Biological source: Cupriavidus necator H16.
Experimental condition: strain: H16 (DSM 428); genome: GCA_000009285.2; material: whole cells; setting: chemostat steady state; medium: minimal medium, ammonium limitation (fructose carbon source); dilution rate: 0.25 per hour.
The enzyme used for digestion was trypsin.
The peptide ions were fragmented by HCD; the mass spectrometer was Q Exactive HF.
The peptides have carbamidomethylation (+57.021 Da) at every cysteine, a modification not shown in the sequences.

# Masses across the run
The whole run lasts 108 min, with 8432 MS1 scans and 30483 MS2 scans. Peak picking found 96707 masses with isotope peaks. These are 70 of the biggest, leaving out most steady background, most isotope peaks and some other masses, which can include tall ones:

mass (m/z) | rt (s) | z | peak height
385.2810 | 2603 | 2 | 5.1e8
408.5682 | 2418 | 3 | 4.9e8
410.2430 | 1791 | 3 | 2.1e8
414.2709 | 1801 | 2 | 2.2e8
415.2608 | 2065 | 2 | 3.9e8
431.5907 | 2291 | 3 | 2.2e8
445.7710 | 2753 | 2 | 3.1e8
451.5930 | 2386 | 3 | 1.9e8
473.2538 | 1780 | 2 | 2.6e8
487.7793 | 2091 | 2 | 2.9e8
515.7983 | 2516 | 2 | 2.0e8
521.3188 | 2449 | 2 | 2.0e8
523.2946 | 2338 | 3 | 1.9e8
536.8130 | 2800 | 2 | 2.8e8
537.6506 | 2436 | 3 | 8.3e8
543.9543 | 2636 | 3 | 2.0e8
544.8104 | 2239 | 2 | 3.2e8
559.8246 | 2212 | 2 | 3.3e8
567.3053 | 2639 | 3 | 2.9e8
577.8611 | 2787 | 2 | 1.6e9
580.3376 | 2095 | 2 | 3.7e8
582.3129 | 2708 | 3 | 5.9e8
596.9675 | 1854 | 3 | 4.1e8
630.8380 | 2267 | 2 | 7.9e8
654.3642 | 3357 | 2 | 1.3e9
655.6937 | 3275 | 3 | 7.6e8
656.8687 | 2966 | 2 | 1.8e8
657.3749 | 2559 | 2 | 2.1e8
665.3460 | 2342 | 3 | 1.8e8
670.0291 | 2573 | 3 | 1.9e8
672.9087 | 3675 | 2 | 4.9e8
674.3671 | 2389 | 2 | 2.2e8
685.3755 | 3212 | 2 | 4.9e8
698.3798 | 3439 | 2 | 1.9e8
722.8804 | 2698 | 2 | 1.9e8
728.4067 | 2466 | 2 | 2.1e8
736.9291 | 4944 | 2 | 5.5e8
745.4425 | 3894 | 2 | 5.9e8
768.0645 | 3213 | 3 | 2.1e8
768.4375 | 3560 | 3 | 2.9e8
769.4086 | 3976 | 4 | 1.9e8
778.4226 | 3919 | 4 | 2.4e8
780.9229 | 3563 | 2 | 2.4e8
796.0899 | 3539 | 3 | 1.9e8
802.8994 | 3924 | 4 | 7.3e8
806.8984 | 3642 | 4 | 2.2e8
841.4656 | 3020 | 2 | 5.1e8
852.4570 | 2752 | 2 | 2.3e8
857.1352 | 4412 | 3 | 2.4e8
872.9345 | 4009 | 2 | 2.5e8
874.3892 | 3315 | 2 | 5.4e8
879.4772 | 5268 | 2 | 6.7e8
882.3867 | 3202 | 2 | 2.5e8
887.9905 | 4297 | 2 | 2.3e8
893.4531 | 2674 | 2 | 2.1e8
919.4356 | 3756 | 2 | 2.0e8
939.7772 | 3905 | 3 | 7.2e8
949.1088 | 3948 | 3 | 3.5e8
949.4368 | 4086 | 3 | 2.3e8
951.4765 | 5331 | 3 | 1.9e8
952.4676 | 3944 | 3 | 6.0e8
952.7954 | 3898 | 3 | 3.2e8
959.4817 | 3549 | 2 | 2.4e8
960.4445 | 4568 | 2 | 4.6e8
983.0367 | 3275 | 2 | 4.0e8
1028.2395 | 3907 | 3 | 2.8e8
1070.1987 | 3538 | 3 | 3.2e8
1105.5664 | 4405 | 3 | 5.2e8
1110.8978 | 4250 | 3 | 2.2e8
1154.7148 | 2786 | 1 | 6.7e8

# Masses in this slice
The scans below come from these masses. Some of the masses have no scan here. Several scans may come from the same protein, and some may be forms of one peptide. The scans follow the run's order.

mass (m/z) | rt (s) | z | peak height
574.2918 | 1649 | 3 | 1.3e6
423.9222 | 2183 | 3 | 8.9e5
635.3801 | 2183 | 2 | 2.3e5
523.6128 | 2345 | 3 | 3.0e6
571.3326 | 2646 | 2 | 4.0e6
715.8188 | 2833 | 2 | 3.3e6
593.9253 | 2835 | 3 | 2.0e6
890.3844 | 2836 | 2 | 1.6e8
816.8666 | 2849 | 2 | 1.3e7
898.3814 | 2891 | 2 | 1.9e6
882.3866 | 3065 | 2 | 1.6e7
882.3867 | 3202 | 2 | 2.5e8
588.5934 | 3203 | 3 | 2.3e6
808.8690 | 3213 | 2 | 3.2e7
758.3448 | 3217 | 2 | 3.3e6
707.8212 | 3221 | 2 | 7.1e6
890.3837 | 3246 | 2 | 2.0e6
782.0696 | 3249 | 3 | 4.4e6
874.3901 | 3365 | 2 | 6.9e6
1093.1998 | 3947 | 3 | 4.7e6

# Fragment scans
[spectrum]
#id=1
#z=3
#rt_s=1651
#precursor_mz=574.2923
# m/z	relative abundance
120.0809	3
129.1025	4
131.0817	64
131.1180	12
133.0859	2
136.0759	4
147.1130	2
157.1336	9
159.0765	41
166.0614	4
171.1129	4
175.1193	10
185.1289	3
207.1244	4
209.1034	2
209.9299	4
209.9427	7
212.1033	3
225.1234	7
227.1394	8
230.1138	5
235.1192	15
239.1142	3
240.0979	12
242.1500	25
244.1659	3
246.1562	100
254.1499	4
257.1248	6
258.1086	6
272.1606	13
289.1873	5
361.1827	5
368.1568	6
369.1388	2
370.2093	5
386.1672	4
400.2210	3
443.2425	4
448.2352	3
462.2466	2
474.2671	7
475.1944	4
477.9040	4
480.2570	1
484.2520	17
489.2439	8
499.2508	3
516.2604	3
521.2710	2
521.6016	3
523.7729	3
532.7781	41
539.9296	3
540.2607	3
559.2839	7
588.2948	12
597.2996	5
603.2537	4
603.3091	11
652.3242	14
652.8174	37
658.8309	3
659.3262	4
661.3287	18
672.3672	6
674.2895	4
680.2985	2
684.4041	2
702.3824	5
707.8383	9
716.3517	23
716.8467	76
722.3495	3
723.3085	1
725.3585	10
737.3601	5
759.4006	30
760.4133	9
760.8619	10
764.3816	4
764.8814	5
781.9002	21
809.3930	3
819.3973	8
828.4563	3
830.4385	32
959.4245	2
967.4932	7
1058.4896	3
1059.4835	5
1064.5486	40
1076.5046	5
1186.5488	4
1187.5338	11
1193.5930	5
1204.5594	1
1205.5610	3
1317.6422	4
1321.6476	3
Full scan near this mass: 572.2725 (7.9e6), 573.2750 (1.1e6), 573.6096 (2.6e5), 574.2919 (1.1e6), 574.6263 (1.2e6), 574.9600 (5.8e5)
Top hit: SALQQEPHAGVEIDAR (0.99)
Peak assignments:
131.0817 a2
157.1336 internal-AL-CO
159.0765 b2
175.1193 y1
185.1289 internal-AL
207.1244 internal-PH-CO
209.1034 internal-HA
230.1138 internal-QE-CO
235.1192 internal-PH
240.0979 internal-QE-H2O
242.1500 internal-LQ
244.1659 a3
246.1562 y2
254.1499 b3-H2O
257.1248 internal-QQ
258.1086 internal-QE
272.1606 b3
361.1827 y3
368.1568 internal-QQE-H2O
370.2093 internal-LQQ
386.1672 internal-QQE
400.2210 b4
462.2466 internal-PHAGV
474.2671 y4
484.2520 y9++
499.2508 internal-LQQE
521.6016 y14+++
523.7729 y10-H2O++
532.7781 y10++
588.2948 y11-H2O++
597.2996 y11++
603.3091 y5
652.3242 y12-H2O++
652.8174 y12-NH3++
661.3287 y12++
702.3824 y6
716.3517 y13-H2O++
716.8467 y13-NH3++
725.3585 y13++
759.4006 y7
781.9002 y14++
830.4385 y8
967.4932 y9
1064.5486 y10
1193.5930 y11
1321.6476 y12

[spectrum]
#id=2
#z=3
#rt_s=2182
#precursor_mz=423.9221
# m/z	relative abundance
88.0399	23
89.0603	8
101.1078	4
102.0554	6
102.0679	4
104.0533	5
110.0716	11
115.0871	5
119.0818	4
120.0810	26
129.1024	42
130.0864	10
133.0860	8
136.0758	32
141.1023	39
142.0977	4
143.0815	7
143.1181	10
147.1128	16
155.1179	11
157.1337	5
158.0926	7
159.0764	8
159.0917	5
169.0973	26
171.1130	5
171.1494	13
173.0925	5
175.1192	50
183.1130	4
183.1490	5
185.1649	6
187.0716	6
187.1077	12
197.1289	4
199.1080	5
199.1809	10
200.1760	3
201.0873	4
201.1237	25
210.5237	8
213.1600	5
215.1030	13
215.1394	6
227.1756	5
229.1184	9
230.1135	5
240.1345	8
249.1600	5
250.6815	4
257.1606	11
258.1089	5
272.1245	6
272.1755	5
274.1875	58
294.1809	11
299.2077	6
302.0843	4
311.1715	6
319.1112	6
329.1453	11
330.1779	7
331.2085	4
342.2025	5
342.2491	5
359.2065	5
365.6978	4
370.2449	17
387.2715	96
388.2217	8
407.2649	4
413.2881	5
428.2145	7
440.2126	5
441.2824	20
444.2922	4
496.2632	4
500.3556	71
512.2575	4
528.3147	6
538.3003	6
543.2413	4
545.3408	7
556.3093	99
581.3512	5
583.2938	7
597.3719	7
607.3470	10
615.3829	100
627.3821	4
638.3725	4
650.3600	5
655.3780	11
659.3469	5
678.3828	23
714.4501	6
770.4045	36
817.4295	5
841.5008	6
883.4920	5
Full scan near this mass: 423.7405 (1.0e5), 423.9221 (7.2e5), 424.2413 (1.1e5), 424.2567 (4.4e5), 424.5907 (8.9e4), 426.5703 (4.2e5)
Top hit: KVAAADVDLLVR (0.99)
Peak assignments:
88.0399 immonium D
101.1078 a1
115.0871 internal-AA-CO
141.1023 b3-H2O++
143.0815 internal-AA
143.1181 internal-VA-CO
158.0926 y1-NH3
159.0764 internal-AD-CO
171.1130 internal-VA
175.1192 y1
185.1649 internal-LV-CO
187.0716 internal-AD
187.1077 internal-DV-CO
199.1809 internal-LL-CO
200.1760 a2
201.1237 internal-DL-CO
213.1600 internal-LV
215.1030 internal-DV
227.1756 internal-LL
229.1184 internal-DL
250.6815 y4++
257.1606 y2-NH3
258.1089 internal-AAD
274.1875 y2
299.2077 b3
329.1453 internal-AAAD
342.2025 internal-DLL
342.2491 a4
370.2449 b4
387.2715 y3
413.2881 a5
441.2824 b5
500.3556 y4
528.3147 a6
538.3003 b6-H2O
556.3093 b6
597.3719 y5-H2O
615.3829 y5
627.3821 a7
655.3780 b7
714.4501 y6
770.4045 b8
883.4920 b9

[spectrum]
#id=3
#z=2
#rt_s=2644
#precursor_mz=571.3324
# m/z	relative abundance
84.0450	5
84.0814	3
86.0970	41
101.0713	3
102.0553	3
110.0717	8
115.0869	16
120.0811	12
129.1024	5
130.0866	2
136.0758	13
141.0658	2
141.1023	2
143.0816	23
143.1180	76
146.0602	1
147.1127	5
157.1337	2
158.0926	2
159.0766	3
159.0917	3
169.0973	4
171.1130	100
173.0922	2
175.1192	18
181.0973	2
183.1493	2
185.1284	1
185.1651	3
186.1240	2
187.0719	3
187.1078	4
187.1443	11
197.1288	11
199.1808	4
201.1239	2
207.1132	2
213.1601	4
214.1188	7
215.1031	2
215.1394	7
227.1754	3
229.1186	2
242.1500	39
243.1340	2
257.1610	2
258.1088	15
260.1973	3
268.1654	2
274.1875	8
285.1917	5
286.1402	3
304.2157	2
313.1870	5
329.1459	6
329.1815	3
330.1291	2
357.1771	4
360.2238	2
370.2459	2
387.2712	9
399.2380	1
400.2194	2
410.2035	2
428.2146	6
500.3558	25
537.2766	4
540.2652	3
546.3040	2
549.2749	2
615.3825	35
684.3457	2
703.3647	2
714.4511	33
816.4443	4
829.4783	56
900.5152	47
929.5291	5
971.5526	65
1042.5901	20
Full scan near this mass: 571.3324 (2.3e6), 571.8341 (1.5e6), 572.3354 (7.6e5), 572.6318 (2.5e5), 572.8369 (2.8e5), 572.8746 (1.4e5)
Relative to scan 2, this peptide measures about 128.09 Da lighter. Shared peaks include that scan's y1, y2, y3, y4, y5 and y6. Moved by the same mass: that scan's b3 to 171.1130 (b2 here), b4 to 242.1500 (b3 here), b5 to 313.1870 (b4 here), b6 to 428.2146 (b5 here).
Top hit: VAAADVDLLVR (0.99)
Peak assignments:
86.0970 immonium L/I
115.0869 internal-AA-CO
143.0816 internal-AA
143.1180 a2
158.0926 y1-NH3
159.0766 internal-AD-CO
171.1130 b2
175.1192 y1
185.1651 internal-LV-CO
187.0719 internal-AD
187.1078 internal-DV-CO
199.1808 internal-LL-CO
201.1239 internal-DL-CO
213.1601 internal-LV
214.1188 internal-AAA
215.1031 internal-DV
227.1754 internal-LL
229.1186 internal-DL
242.1500 b3
257.1610 y2-NH3
258.1088 internal-AAD
274.1875 y2
285.1917 a4
286.1402 internal-ADV
313.1870 b4
329.1459 internal-AAAD
330.1291 internal-DVD
357.1771 internal-AADV
370.2459 y3-NH3
387.2712 y3
400.2194 a5
410.2035 b5-H2O
428.2146 b5
500.3558 y4
615.3825 y5
714.4511 y6
829.4783 y7
900.5152 y8
971.5526 y9
1042.5901 y10

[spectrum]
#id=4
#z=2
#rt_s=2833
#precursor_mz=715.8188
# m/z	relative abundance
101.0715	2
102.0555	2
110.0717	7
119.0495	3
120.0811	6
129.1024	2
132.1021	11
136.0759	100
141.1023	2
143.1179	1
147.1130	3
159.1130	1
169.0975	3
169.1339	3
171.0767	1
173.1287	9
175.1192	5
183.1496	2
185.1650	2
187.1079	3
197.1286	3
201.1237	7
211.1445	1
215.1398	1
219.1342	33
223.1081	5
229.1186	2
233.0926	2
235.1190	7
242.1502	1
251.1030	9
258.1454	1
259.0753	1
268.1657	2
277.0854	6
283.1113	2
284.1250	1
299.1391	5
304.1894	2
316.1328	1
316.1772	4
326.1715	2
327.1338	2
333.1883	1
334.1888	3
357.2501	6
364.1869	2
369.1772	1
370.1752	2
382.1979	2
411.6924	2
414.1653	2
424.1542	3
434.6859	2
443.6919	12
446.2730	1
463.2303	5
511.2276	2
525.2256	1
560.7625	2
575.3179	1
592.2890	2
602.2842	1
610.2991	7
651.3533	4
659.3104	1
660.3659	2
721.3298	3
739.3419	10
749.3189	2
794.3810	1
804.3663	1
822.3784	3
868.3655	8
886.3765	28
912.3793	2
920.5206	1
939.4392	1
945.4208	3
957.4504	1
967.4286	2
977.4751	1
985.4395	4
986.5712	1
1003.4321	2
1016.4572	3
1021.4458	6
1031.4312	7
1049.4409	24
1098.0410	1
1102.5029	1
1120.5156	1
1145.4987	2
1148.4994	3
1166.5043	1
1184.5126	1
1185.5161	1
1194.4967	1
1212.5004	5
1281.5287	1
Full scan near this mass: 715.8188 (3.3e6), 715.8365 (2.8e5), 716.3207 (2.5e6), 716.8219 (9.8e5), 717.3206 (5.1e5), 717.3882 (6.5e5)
Top hit: HPVEFEM[+15.9949]YYSL (0.99)
Peak assignments:
102.0555 immonium E
110.0717 immonium H
120.0811 immonium F
132.1021 y1
136.0759 immonium Y
169.1339 internal-PV-CO
197.1286 internal-PV
201.1237 y2-H2O
219.1342 y2
223.1081 internal-YS-CO
229.1186 internal-VE
233.0926 internal-YS-H2O
235.1190 b2
251.1030 internal-YS
259.0753 internal-EM[+15.9949]-H2O
277.0854 internal-EM[+15.9949]
299.1391 internal-YY-CO
316.1772 b3-H2O
326.1715 internal-PVE
327.1338 internal-YY
334.1888 b3
364.1869 y3-H2O
370.1752 b6++
382.1979 y3
414.1653 internal-YYS
424.1542 internal-FEM[+15.9949]
434.6859 b7-H2O++
443.6919 b7++
463.2303 b4
525.2256 b8++
592.2890 b5-H2O
602.2842 internal-PVEFE
610.2991 b5
721.3298 b6-H2O
739.3419 b6
749.3189 internal-PVEFEM[+15.9949]
822.3784 b7-CH4SO
868.3655 b7-H2O
886.3765 b7
985.4395 b8-CH4SO
1021.4458 a8
1031.4312 b8-H2O
1049.4409 b8
1148.4994 b9-CH4SO
1184.5126 a9
1185.5161 a9 13C
1194.4967 b9-H2O
1212.5004 b9
1281.5287 b10-H2O

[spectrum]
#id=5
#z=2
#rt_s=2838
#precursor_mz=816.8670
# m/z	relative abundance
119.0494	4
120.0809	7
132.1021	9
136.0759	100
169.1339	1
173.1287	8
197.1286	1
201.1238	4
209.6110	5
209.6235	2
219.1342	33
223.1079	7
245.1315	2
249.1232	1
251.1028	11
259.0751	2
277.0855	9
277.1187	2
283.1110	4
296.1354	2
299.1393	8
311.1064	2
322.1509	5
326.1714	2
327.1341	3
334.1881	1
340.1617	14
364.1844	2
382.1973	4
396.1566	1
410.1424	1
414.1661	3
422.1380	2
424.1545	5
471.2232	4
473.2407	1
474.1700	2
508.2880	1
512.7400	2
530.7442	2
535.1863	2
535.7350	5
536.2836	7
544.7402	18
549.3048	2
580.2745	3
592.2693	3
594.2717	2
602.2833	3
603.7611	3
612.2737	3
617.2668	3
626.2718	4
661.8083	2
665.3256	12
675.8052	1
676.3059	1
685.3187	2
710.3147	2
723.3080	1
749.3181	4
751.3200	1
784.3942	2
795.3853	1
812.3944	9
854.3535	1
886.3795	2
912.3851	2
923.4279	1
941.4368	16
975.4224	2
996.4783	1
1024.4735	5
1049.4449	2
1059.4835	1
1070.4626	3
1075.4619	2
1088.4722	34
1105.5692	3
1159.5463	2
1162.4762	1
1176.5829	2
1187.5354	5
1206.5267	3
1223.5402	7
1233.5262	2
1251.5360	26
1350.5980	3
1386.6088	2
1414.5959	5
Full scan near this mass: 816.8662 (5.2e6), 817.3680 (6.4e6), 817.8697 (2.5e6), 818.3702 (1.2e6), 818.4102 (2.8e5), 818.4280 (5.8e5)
Against scan 4, this peptide measures about 202.10 Da heavier. The peaks in common include scan 4's y1, y2 and y3. Moved by the same mass, divided by the ion's charge: that scan's b3 to 536.2836 (b5 here), b4 to 665.3256 (b6 here), b5 to 812.3944 (b7 here), b6 to 941.4368 (b8 here), b6++ to 471.2232 (b8++ here).
Top hit: TTHPVEFEM[+15.9949]YYSL (0.99)
Peak assignments:
120.0809 immonium F
132.1021 y1
136.0759 immonium Y
169.1339 internal-PV-CO
197.1286 internal-PV
201.1238 y2-H2O
219.1342 y2
223.1079 internal-YS-CO
249.1232 internal-EF-CO
251.1028 internal-YS
259.0751 internal-EM[+15.9949]-H2O
277.0855 internal-EM[+15.9949]
277.1187 internal-EF
283.1110 internal-M[+15.9949]Y-CO
299.1393 internal-YY-CO
311.1064 internal-M[+15.9949]Y
322.1509 b3-H2O
326.1714 internal-PVE
327.1341 internal-YY
334.1881 internal-HPV
340.1617 b3
364.1844 y3-H2O
382.1973 y3
396.1566 internal-YYS-H2O
414.1661 internal-YYS
424.1545 internal-FEM[+15.9949]
471.2232 b8++
473.2407 internal-PVEF
474.1700 internal-M[+15.9949]YY
508.2880 a5
535.7350 b9-H2O++
536.2836 b5
544.7402 b9++
602.2833 internal-PVEFE
617.2668 b10-H2O++
626.2718 b10++
665.3256 b6
749.3181 internal-PVEFEM[+15.9949]
751.3200 b12++
784.3942 a7
812.3944 b7
923.4279 b8-H2O
941.4368 b8
1024.4735 b9-CH4SO
1070.4626 b9-H2O
1088.4722 b9
1187.5354 b10-CH4SO
1223.5402 a10
1233.5262 b10-H2O
1251.5360 b10
1350.5980 b11-CH4SO
1386.6088 a11
1414.5959 b11

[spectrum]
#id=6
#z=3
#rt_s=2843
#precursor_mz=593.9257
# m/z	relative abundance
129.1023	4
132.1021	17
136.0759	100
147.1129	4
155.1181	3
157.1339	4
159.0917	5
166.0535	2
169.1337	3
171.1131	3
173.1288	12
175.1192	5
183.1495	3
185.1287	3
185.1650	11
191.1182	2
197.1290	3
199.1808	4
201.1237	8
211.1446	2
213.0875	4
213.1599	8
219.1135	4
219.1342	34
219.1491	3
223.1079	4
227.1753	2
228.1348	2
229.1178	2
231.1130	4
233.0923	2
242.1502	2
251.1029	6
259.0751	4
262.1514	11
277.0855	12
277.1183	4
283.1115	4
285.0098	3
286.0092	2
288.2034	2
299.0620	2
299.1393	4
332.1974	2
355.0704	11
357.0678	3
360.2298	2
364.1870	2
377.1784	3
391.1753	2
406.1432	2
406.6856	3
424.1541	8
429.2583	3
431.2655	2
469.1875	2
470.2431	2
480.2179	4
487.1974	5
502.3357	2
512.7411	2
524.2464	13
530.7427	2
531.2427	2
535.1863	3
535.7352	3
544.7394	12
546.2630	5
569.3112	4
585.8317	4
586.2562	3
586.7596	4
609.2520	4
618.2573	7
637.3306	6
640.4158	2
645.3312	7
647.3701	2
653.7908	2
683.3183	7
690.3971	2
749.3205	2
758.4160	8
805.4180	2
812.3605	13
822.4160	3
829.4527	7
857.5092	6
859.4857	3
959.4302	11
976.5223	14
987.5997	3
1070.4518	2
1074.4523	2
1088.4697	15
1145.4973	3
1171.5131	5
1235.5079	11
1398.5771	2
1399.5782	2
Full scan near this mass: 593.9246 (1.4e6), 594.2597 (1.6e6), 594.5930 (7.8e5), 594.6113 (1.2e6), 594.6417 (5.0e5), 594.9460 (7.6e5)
Relative to scan 5, the neutral mass is about 147.04 Da heavier. The peaks in common include that scan's y1 and y2. Shifted by that mass: scan 5's b3 to 487.1974 (b4 here), b5 to 683.3183 (b6 here), b6 to 812.3605 (b7 here), b7 to 959.4302 (b8 here), b8 to 1088.4697 (b9 here).
Top hit: M[+15.9949]TTHPVEFEM[+15.9949]YYSL (0.99)
Peak assignments:
132.1021 y1
136.0759 immonium Y
169.1337 internal-PV-CO
197.1290 internal-PV
201.1237 y2-H2O
219.1342 y2
223.1079 internal-YS-CO
229.1178 internal-VE
233.0923 internal-YS-H2O
251.1029 internal-YS
259.0751 internal-EM[+15.9949]-H2O
277.0855 internal-EM[+15.9949]
277.1183 internal-EF
364.1870 y3-H2O
406.1432 internal-FEM[+15.9949]-H2O
406.6856 b7++
424.1541 internal-FEM[+15.9949]
469.1875 b4-H2O
480.2179 b8++
487.1974 b4
535.7352 b9-H2O++
544.7394 b9++
609.2520 b10-H2O++
618.2573 b10++
683.3183 b6
749.3205 internal-PVEFEM[+15.9949]
812.3605 b7
959.4302 b8
1088.4697 b9
1171.5131 b10-CH4SO
1235.5079 b10
1398.5771 b11
1399.5782 b11 13C
Probable second peptide in the scan: LVFALVNEGAR [z=2] - y1 175.1192, b2 213.1599, b3 360.2298, b4 431.2655, y5 546.2630, y6 645.3312, y7 758.4160, y8 829.4527, y9 976.5223

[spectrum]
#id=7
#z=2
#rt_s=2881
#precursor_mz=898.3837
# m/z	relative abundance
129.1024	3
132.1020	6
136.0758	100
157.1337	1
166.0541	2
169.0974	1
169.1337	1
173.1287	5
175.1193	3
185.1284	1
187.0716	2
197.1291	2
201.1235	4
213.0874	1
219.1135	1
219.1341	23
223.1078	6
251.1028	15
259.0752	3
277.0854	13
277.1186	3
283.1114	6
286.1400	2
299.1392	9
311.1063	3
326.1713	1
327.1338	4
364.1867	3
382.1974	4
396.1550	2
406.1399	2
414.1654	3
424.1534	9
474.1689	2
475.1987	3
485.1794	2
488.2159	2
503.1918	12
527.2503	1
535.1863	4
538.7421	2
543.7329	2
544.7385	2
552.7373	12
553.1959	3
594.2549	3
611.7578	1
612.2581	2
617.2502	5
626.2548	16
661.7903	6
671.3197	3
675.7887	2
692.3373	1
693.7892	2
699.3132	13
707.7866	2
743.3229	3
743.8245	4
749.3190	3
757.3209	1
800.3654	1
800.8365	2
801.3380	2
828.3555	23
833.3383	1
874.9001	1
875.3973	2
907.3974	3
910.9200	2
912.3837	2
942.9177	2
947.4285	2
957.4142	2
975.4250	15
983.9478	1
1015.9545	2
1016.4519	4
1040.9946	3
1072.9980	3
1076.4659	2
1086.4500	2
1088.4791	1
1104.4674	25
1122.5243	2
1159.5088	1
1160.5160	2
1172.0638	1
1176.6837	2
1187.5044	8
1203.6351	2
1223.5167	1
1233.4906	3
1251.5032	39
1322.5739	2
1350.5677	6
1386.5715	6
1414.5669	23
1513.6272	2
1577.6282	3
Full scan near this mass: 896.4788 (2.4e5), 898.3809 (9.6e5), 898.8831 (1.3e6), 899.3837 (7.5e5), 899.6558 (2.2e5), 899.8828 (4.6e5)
Against scan 6, this peptide measures about 16.00 Da heavier. Shared peaks include that scan's y1 and y2. Shifted by that mass, divided by the ion's charge: that scan's b4 to 503.1918, b6 to 699.3132, b7 to 828.3555, b8 to 975.4250, b8++ to 488.2159.
Top hit: M[+31.9898]TTHPVEFEM[+15.9949]YYSL (0.85); else other (0.15)
Peak assignments:
132.1020 y1
136.0758 immonium Y
169.1337 internal-PV-CO
197.1291 internal-PV
201.1235 y2-H2O
219.1341 y2
223.1078 internal-YS-CO
251.1028 internal-YS
259.0752 internal-EM[+15.9949]-H2O
277.0854 internal-EM[+15.9949]
277.1186 internal-EF
283.1114 internal-M[+15.9949]Y-CO
299.1392 internal-YY-CO
311.1063 internal-M[+15.9949]Y
326.1713 internal-PVE
327.1338 internal-YY
364.1867 y3-H2O
382.1974 y3
396.1550 internal-YYS-H2O
414.1654 internal-YYS
424.1534 internal-FEM[+15.9949]
474.1689 internal-M[+15.9949]YY
475.1987 a4
485.1794 b4-H2O
488.2159 b8++
503.1918 b4
527.2503 y4-H2O
543.7329 b9-H2O++
552.7373 b9++
553.1959 internal-EFEM[+15.9949]
617.2502 b10-H2O++
626.2548 b10++
671.3197 a6
699.3132 b6
707.7866 b11++
749.3190 internal-PVEFEM[+15.9949]
800.3654 a7
828.3555 b7
947.4285 a8
957.4142 b8-H2O
975.4250 b8
1076.4659 a9
1086.4500 b9-H2O
1104.4674 b9
1187.5044 b10-CH4SO
1233.4906 b10-H2O
1251.5032 b10
1350.5677 b11-CH4SO
1386.5715 a11
1414.5669 b11
1513.6272 b12-CH4SO
1577.6282 b12

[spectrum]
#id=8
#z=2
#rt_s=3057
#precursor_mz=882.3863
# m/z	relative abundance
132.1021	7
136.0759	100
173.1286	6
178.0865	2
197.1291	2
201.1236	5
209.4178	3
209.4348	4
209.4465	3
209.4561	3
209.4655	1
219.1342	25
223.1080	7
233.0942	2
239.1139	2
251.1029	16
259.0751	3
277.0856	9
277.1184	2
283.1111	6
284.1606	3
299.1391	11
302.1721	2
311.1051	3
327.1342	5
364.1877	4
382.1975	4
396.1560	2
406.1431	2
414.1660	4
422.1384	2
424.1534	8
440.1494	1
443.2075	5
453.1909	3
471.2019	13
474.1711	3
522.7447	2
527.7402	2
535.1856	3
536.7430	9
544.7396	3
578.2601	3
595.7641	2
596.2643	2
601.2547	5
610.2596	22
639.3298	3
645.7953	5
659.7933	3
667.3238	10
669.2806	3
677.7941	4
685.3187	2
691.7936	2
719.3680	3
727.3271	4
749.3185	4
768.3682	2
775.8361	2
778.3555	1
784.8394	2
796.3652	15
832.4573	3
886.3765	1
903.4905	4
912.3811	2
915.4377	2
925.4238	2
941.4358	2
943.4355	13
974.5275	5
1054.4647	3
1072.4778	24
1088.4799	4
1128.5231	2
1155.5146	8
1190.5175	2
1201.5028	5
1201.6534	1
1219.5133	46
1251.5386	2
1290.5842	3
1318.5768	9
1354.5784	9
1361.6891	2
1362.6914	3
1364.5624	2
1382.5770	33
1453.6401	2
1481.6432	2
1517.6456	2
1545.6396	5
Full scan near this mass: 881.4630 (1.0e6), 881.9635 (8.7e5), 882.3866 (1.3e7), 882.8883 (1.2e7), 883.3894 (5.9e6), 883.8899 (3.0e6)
Relative to scan 6, this peptide measures about 16.00 Da lighter. Recurring here: that scan's y1 and y2. Shifted by that mass: that scan's b4 to 471.2019, b6 to 667.3238, b7 to 796.3652, b8 to 943.4355, b9 to 1072.4778.
Top hit: MTTHPVEFEM[+15.9949]YYSL (0.99)
Peak assignments:
132.1021 y1
136.0759 immonium Y
197.1291 internal-PV
201.1236 y2-H2O
219.1342 y2
223.1080 internal-YS-CO
233.0942 b2
239.1139 internal-TH
251.1029 internal-YS
259.0751 internal-EM[+15.9949]-H2O
277.0856 internal-EM[+15.9949]
277.1184 internal-EF
283.1111 internal-M[+15.9949]Y-CO
299.1391 internal-YY-CO
311.1051 internal-M[+15.9949]Y
327.1342 internal-YY
364.1877 y3-H2O
382.1975 y3
396.1560 internal-YYS-H2O
406.1431 internal-FEM[+15.9949]-H2O
414.1660 internal-YYS
422.1384 internal-EM[+15.9949]Y-H2O
424.1534 internal-FEM[+15.9949]
440.1494 internal-EM[+15.9949]Y
443.2075 a4
453.1909 b4-H2O
471.2019 b4
474.1711 internal-M[+15.9949]YY
527.7402 b9-H2O++
536.7430 b9++
601.2547 b10-H2O++
610.2596 b10++
639.3298 a6
667.3238 b6
691.7936 b11++
749.3185 internal-PVEFEM[+15.9949]
768.3682 a7
778.3555 b7-H2O
796.3652 b7
915.4377 a8
925.4238 b8-H2O
943.4355 b8
1054.4647 b9-H2O
1072.4778 b9
1155.5146 b10-CH4SO
1201.5028 b10-H2O
1219.5133 b10
1318.5768 b11-CH4SO
1354.5784 a11
1364.5624 b11-H2O
1382.5770 b11
1481.6432 b12-CH4SO
1517.6456 a12
1545.6396 b12

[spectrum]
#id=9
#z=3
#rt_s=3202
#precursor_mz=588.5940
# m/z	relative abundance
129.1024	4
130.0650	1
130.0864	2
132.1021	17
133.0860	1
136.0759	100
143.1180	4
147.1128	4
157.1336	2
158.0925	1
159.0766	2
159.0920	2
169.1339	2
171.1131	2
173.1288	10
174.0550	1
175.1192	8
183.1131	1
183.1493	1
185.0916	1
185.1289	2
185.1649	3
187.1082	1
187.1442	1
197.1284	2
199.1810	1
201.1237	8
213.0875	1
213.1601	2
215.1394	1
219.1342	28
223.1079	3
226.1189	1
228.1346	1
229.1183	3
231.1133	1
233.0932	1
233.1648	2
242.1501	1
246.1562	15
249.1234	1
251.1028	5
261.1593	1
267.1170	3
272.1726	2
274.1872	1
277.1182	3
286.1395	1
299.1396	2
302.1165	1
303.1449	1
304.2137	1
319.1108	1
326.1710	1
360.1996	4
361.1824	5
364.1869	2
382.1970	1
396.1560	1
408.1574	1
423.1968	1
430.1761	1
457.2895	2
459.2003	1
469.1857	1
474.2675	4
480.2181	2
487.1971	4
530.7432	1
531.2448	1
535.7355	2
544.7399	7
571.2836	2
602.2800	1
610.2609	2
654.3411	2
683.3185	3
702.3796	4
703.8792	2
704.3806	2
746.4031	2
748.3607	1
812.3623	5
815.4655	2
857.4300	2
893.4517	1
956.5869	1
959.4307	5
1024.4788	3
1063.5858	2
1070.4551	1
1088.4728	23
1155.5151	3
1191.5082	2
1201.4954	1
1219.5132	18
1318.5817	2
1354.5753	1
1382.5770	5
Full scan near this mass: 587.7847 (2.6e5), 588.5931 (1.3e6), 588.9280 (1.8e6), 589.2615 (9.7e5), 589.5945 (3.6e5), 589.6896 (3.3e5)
The same neutral mass as scan 8, in a different charge state, but 2 min later. A modification may sit on another residue here, which would move the fragments between the two sites. The peaks in common include that scan's b10, b10++, b11, y1, y2 and y3.
Top hit: M[+15.9949]TTHPVEFEMYYSL (0.99)
Peak assignments:
132.1021 y1
136.0759 immonium Y
169.1339 internal-PV-CO
185.0916 b2-CH4SO
197.1284 internal-PV
201.1237 y2-H2O
219.1342 y2
223.1079 internal-YS-CO
229.1183 internal-VE
233.0932 internal-YS-H2O
249.1234 internal-EF-CO
251.1028 internal-YS
277.1182 internal-EF
286.1395 b3-CH4SO
326.1710 internal-PVE
364.1869 y3-H2O
382.1970 y3
408.1574 internal-FEM
423.1968 b4-CH4SO
459.2003 a4
469.1857 b4-H2O
480.2181 b8++
487.1971 b4
535.7355 b9-H2O++
544.7399 b9++
602.2800 internal-PVEFE
610.2609 b10++
683.3185 b6
748.3607 b7-CH4SO
812.3623 b7
959.4307 b8
1024.4788 b9-CH4SO
1070.4551 b9-H2O
1088.4728 b9
1155.5151 b10-CH4SO
1201.4954 b10-H2O
1219.5132 b10
1318.5817 b11-CH4SO
1354.5753 a11
1382.5770 b11

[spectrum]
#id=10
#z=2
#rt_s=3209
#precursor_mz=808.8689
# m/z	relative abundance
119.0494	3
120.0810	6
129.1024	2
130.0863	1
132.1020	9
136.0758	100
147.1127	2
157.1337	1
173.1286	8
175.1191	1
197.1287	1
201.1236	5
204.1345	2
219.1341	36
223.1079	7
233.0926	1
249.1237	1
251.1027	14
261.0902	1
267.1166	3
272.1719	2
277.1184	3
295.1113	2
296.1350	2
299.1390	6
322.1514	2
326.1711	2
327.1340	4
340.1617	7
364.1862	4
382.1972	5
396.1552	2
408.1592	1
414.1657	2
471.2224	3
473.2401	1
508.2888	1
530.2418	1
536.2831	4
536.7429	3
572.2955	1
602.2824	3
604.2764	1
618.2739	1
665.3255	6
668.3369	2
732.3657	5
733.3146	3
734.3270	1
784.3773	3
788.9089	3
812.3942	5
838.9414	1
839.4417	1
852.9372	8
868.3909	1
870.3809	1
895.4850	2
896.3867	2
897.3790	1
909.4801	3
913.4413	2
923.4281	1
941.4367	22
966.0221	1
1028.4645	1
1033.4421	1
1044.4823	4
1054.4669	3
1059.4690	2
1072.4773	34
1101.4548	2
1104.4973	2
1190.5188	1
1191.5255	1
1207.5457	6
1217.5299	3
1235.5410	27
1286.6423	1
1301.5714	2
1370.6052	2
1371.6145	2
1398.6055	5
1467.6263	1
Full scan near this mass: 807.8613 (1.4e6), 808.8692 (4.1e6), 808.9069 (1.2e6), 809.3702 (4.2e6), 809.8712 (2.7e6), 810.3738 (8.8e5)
Compared with scan 5, the neutral mass is about 16.00 Da lighter. The peaks in common include that scan's b5, b6, b7, b8, b8++, y1, y2 and y3. Moved by the same mass, divided by the ion's charge: scan 5's b9 to 1072.4773, b9++ to 536.7429, b10 to 1235.5410, b10++ to 618.2739, b11 to 1398.6055.
Top hit: TTHPVEFEMYYSL (0.99)
Peak assignments:
120.0810 immonium F
132.1020 y1
136.0758 immonium Y
197.1287 internal-PV
201.1236 y2-H2O
219.1341 y2
223.1079 internal-YS-CO
233.0926 internal-YS-H2O
249.1237 internal-EF-CO
251.1027 internal-YS
261.0902 internal-EM
267.1166 internal-MY-CO
277.1184 internal-EF
295.1113 internal-MY
299.1390 internal-YY-CO
322.1514 b3-H2O
326.1711 internal-PVE
327.1340 internal-YY
340.1617 b3
364.1862 y3-H2O
382.1972 y3
396.1552 internal-YYS-H2O
408.1592 internal-FEM
414.1657 internal-YYS
471.2224 b8++
473.2401 internal-PVEF
508.2888 a5
536.2831 b5
536.7429 b9++
602.2824 internal-PVEFE
618.2739 b10++
665.3255 b6
812.3942 b7
913.4413 a8
923.4281 b8-H2O
941.4367 b8
1044.4823 a9
1054.4669 b9-H2O
1072.4773 b9
1207.5457 a10
1217.5299 b10-H2O
1235.5410 b10
1370.6052 a11
1371.6145 a11 13C
1398.6055 b11
1467.6263 b12-H2O

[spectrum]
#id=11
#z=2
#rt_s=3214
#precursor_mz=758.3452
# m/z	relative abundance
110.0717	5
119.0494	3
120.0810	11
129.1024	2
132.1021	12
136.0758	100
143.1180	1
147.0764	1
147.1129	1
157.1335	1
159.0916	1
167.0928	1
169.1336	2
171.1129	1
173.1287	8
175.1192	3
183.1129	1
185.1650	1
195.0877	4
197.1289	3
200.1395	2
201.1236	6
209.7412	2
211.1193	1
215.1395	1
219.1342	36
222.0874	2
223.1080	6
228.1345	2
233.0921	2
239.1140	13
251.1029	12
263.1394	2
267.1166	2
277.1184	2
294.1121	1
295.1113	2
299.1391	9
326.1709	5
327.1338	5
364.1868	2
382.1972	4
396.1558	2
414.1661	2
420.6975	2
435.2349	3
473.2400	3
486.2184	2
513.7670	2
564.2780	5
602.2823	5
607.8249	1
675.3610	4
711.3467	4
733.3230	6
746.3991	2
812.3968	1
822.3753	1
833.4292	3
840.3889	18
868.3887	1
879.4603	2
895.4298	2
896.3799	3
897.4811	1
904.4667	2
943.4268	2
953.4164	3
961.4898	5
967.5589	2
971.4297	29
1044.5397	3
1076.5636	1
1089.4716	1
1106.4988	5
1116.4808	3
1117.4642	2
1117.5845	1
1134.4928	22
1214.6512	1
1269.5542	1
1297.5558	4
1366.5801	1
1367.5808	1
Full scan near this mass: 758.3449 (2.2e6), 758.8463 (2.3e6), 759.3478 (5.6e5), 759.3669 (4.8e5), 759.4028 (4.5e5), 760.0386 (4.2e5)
Relative to scan 10, the neutral mass is about 101.05 Da lighter. Shared peaks include scan 10's y1, y2 and y3. Moved by the same mass: that scan's b3 to 239.1140 (b2 here), b5 to 435.2349 (b4 here), b6 to 564.2780 (b5 here), b7 to 711.3467 (b6 here), b8 to 840.3889 (b7 here).
Top hit: THPVEFEMYYSL (0.99)
Peak assignments:
110.0717 immonium H
120.0810 immonium F
132.1021 y1
136.0758 immonium Y
169.1336 internal-PV-CO
197.1289 internal-PV
201.1236 y2-H2O
211.1193 a2
219.1342 y2
223.1080 internal-YS-CO
233.0921 internal-YS-H2O
239.1140 b2
251.1029 internal-YS
267.1166 internal-MY-CO
277.1184 internal-EF
295.1113 internal-MY
299.1391 internal-YY-CO
326.1709 internal-PVE
327.1338 internal-YY
364.1868 y3-H2O
382.1972 y3
396.1558 internal-YYS-H2O
414.1661 internal-YYS
420.6975 b7++
435.2349 b4
473.2400 internal-PVEF
486.2184 b8++
564.2780 b5
602.2823 internal-PVEFE
711.3467 b6
733.3230 internal-PVEFEM
812.3968 a7
822.3753 b7-H2O
840.3889 b7
953.4164 b8-H2O
971.4297 b8
1106.4988 a9
1116.4808 b9-H2O
1134.4928 b9
1269.5542 a10
1297.5558 b10
1366.5801 b11-H2O
1367.5808 b11-H2O 13C

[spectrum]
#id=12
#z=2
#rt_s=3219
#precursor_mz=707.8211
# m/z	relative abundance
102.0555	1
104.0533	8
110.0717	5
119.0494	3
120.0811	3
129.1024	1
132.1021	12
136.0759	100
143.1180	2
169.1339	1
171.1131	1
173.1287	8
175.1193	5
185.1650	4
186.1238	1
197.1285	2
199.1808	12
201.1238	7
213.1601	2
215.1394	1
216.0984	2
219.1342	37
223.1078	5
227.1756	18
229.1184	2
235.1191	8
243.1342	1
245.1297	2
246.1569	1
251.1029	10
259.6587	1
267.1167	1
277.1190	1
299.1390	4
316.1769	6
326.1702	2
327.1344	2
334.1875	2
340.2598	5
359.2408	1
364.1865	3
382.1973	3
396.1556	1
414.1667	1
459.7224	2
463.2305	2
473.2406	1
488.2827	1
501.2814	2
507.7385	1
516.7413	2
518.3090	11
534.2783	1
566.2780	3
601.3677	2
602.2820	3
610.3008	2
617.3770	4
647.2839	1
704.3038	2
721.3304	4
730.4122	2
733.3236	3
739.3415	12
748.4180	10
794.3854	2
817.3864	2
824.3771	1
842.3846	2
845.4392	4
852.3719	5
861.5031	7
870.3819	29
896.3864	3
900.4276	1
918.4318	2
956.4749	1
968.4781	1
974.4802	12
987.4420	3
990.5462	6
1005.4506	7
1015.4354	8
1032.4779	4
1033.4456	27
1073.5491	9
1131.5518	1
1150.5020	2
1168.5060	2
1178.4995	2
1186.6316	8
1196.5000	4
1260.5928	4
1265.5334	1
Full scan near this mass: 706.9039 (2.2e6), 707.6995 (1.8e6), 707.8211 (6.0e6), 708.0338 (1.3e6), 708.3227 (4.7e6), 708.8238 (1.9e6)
Compared with scan 4, this peptide measures about 16.00 Da lighter. Recurring here: scan 4's b2, b3, b4, b5, b6, y1, y2 and y3. Shifted by that mass: that scan's b7 to 870.3819, b8 to 1033.4456, b9 to 1196.5000.
Top hit: HPVEFEMYYSL (0.99)
Peak assignments:
102.0555 immonium E
104.0533 immonium M
110.0717 immonium H
120.0811 immonium F
132.1021 y1
136.0759 immonium Y
169.1339 internal-PV-CO
197.1285 internal-PV
201.1238 y2-H2O
219.1342 y2
223.1078 internal-YS-CO
229.1184 internal-VE
235.1191 b2
251.1029 internal-YS
277.1190 internal-EF
299.1390 internal-YY-CO
316.1769 b3-H2O
326.1702 internal-PVE
327.1344 internal-YY
334.1875 b3
364.1865 y3-H2O
382.1973 y3
396.1556 internal-YYS-H2O
414.1667 internal-YYS
463.2305 b4
473.2406 internal-PVEF
602.2820 internal-PVEFE
610.3008 b5
721.3304 b6-H2O
733.3236 internal-PVEFEM
739.3415 b6
842.3846 a7
852.3719 b7-H2O
870.3819 b7
1005.4506 a8
1015.4354 b8-H2O
1033.4456 b8
1178.4995 b9-H2O
1196.5000 b9
1265.5334 b10-H2O

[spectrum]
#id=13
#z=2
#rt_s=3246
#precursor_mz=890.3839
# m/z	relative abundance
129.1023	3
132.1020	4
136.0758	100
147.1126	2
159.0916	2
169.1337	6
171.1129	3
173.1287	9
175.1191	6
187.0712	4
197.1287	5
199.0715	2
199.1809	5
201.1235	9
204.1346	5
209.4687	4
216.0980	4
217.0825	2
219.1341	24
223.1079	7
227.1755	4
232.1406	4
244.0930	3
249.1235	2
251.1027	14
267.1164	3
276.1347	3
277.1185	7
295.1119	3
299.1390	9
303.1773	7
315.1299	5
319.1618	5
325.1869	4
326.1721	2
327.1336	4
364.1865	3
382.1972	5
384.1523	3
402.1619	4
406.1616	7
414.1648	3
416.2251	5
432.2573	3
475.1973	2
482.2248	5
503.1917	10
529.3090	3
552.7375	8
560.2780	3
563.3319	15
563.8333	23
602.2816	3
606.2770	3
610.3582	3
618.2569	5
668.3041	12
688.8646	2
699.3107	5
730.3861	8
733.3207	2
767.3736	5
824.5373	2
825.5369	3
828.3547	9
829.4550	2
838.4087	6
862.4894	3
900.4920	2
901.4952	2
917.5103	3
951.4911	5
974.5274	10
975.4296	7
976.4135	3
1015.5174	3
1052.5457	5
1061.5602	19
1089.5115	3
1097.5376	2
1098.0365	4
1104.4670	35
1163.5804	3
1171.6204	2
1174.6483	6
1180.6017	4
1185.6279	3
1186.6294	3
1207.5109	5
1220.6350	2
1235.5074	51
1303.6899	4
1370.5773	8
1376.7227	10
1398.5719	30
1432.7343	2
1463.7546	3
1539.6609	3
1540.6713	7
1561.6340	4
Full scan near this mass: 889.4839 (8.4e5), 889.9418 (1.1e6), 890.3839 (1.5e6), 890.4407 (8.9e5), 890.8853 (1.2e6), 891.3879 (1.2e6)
Relative to scan 7, the neutral mass is about 16.00 Da lighter. Recurring here: that scan's b6, b7, b8, b9, b9++, y1, y2 and y3. Moved by the same mass, divided by the ion's charge: scan 7's b10 to 1235.5074, b10++ to 618.2569, b11 to 1398.5719, b12 to 1561.6340.
Top hit: M[+31.9898]TTHPVEFEMYYSL (0.80); else other (0.20)
Peak assignments:
132.1020 y1
136.0758 immonium Y
169.1337 internal-PV-CO
197.1287 internal-PV
201.1235 y2-H2O
219.1341 y2
223.1079 internal-YS-CO
249.1235 internal-EF-CO
251.1027 internal-YS
267.1164 internal-MY-CO
277.1185 internal-EF
295.1119 internal-MY
299.1390 internal-YY-CO
326.1721 internal-PVE
327.1336 internal-YY
364.1865 y3-H2O
382.1972 y3
406.1616 internal-EFE
414.1648 internal-YYS
475.1973 a4
503.1917 b4
552.7375 b9++
602.2816 internal-PVEFE
618.2569 b10++
699.3107 b6
733.3207 internal-PVEFEM
828.3547 b7
975.4296 b8
1104.4670 b9
1207.5109 a10
1235.5074 b10
1370.5773 a11
1398.5719 b11
1561.6340 b12

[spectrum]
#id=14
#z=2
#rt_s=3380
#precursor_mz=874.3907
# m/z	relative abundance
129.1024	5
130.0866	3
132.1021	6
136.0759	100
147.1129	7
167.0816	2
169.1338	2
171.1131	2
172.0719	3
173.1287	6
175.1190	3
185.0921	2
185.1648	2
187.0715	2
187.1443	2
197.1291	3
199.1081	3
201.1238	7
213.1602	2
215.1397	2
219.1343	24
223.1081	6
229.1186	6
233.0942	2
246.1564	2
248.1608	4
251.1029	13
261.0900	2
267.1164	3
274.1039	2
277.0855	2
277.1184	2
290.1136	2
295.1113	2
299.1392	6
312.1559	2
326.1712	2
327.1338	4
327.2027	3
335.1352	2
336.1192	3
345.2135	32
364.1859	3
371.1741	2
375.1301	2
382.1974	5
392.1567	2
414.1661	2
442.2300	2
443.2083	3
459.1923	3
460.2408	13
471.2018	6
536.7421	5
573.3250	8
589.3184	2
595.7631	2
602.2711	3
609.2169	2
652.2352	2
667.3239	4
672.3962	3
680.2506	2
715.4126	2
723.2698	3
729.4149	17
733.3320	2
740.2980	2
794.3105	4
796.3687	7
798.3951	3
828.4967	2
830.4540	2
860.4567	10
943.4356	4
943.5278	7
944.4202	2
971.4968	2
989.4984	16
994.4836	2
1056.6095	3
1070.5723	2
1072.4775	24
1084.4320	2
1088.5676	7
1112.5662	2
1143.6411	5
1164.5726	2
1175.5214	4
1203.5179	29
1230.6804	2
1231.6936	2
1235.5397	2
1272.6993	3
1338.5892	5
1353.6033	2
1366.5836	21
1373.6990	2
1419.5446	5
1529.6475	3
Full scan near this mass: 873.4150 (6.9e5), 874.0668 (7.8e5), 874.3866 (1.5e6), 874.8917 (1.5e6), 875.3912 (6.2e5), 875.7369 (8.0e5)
Relative to scan 8, the neutral mass is about 15.99 Da lighter. Recurring here: that scan's b6, b7, b8, b9, b9++, y1, y2 and y3. Moved by the same mass: scan 8's b10 to 1203.5179, b11 to 1366.5836, b12 to 1529.6475.
Top hit: MTTHPVEFEMYYSL (0.99)
Peak assignments:
132.1021 y1
136.0759 immonium Y
169.1338 internal-PV-CO
197.1291 internal-PV
201.1238 y2-H2O
219.1343 y2
223.1081 internal-YS-CO
229.1186 internal-VE
233.0942 b2
251.1029 internal-YS
261.0900 internal-EM
267.1164 internal-MY-CO
277.1184 internal-EF
295.1113 internal-MY
299.1392 internal-YY-CO
326.1712 internal-PVE
327.1338 internal-YY
364.1859 y3-H2O
382.1974 y3
414.1661 internal-YYS
443.2083 a4
471.2018 b4
536.7421 b9++
667.3239 b6
796.3687 b7
943.4356 b8
1072.4775 b9
1175.5214 a10
1203.5179 b10
1338.5892 a11
1366.5836 b11
1529.6475 b12
Probable second peptide in the scan: GNYGYNAASGEYGDLVEMGVLDPTK [z=3] - y1 147.1129, b2 172.0719, y2 248.1608, b3 335.1352, y3 345.2135, b4 392.1567, y4 460.2408, y5 573.3250, y6 672.3962, y7 729.4149, b7 740.2980, y8 860.4567, y9 989.4984, b11 1084.4320, y10 1088.5676, y13 1373.6990, b14 1419.5446

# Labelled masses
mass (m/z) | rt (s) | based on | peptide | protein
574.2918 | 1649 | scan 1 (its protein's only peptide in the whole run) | SALQQEPHAGVEIDAR | 3-Hydroxybutyryl-CoA dehydratase (Q0JY58) (rests on one peptide)
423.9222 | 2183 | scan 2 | KVAAADVDLLVR | 2-methyl-aconitate isomerase (Q937N7)
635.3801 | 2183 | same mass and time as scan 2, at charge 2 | KVAAADVDLLVR | 2-methyl-aconitate isomerase (Q937N7)
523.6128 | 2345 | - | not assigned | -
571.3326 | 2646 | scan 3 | VAAADVDLLVR | 2-methyl-aconitate isomerase (Q937N7)
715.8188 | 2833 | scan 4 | HPVEFEM[+15.9949]YYSL | glnA1
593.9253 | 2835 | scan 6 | M[+15.9949]TTHPVEFEM[+15.9949]YYSL | glnA1
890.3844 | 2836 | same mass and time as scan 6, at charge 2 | M[+15.9949]TTHPVEFEM[+15.9949]YYSL | glnA1
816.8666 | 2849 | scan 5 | TTHPVEFEM[+15.9949]YYSL | glnA1
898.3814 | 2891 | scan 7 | M[+31.9898]TTHPVEFEM[+15.9949]YYSL | glnA1
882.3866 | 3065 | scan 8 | MTTHPVEFEM[+15.9949]YYSL | glnA1
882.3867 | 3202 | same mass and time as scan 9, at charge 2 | M[+15.9949]TTHPVEFEMYYSL | glnA1
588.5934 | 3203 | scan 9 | M[+15.9949]TTHPVEFEMYYSL | glnA1
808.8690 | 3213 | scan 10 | TTHPVEFEMYYSL | glnA1
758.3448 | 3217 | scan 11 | THPVEFEMYYSL | glnA1
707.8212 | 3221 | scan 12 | HPVEFEMYYSL | glnA1
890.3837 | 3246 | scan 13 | M[+31.9898]TTHPVEFEMYYSL (uncertain) | glnA1, if the peptide is right
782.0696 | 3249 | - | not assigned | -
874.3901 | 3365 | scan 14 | MTTHPVEFEMYYSL | glnA1
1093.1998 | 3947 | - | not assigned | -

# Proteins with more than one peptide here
- Scans 2 and 3: 2 peptides of 2-methyl-aconitate isomerase (Q937N7). These scans cover residues 295-306 of its 396 residues.
- Scans 4, 5, 6, 7, 8, 9, 10, 11, 12 and 14: 4 peptides of Glutamine synthetase (glnA1, Q0K990). These scans cover residues 458-471 of its 471 residues. Scan 13 may belong here too.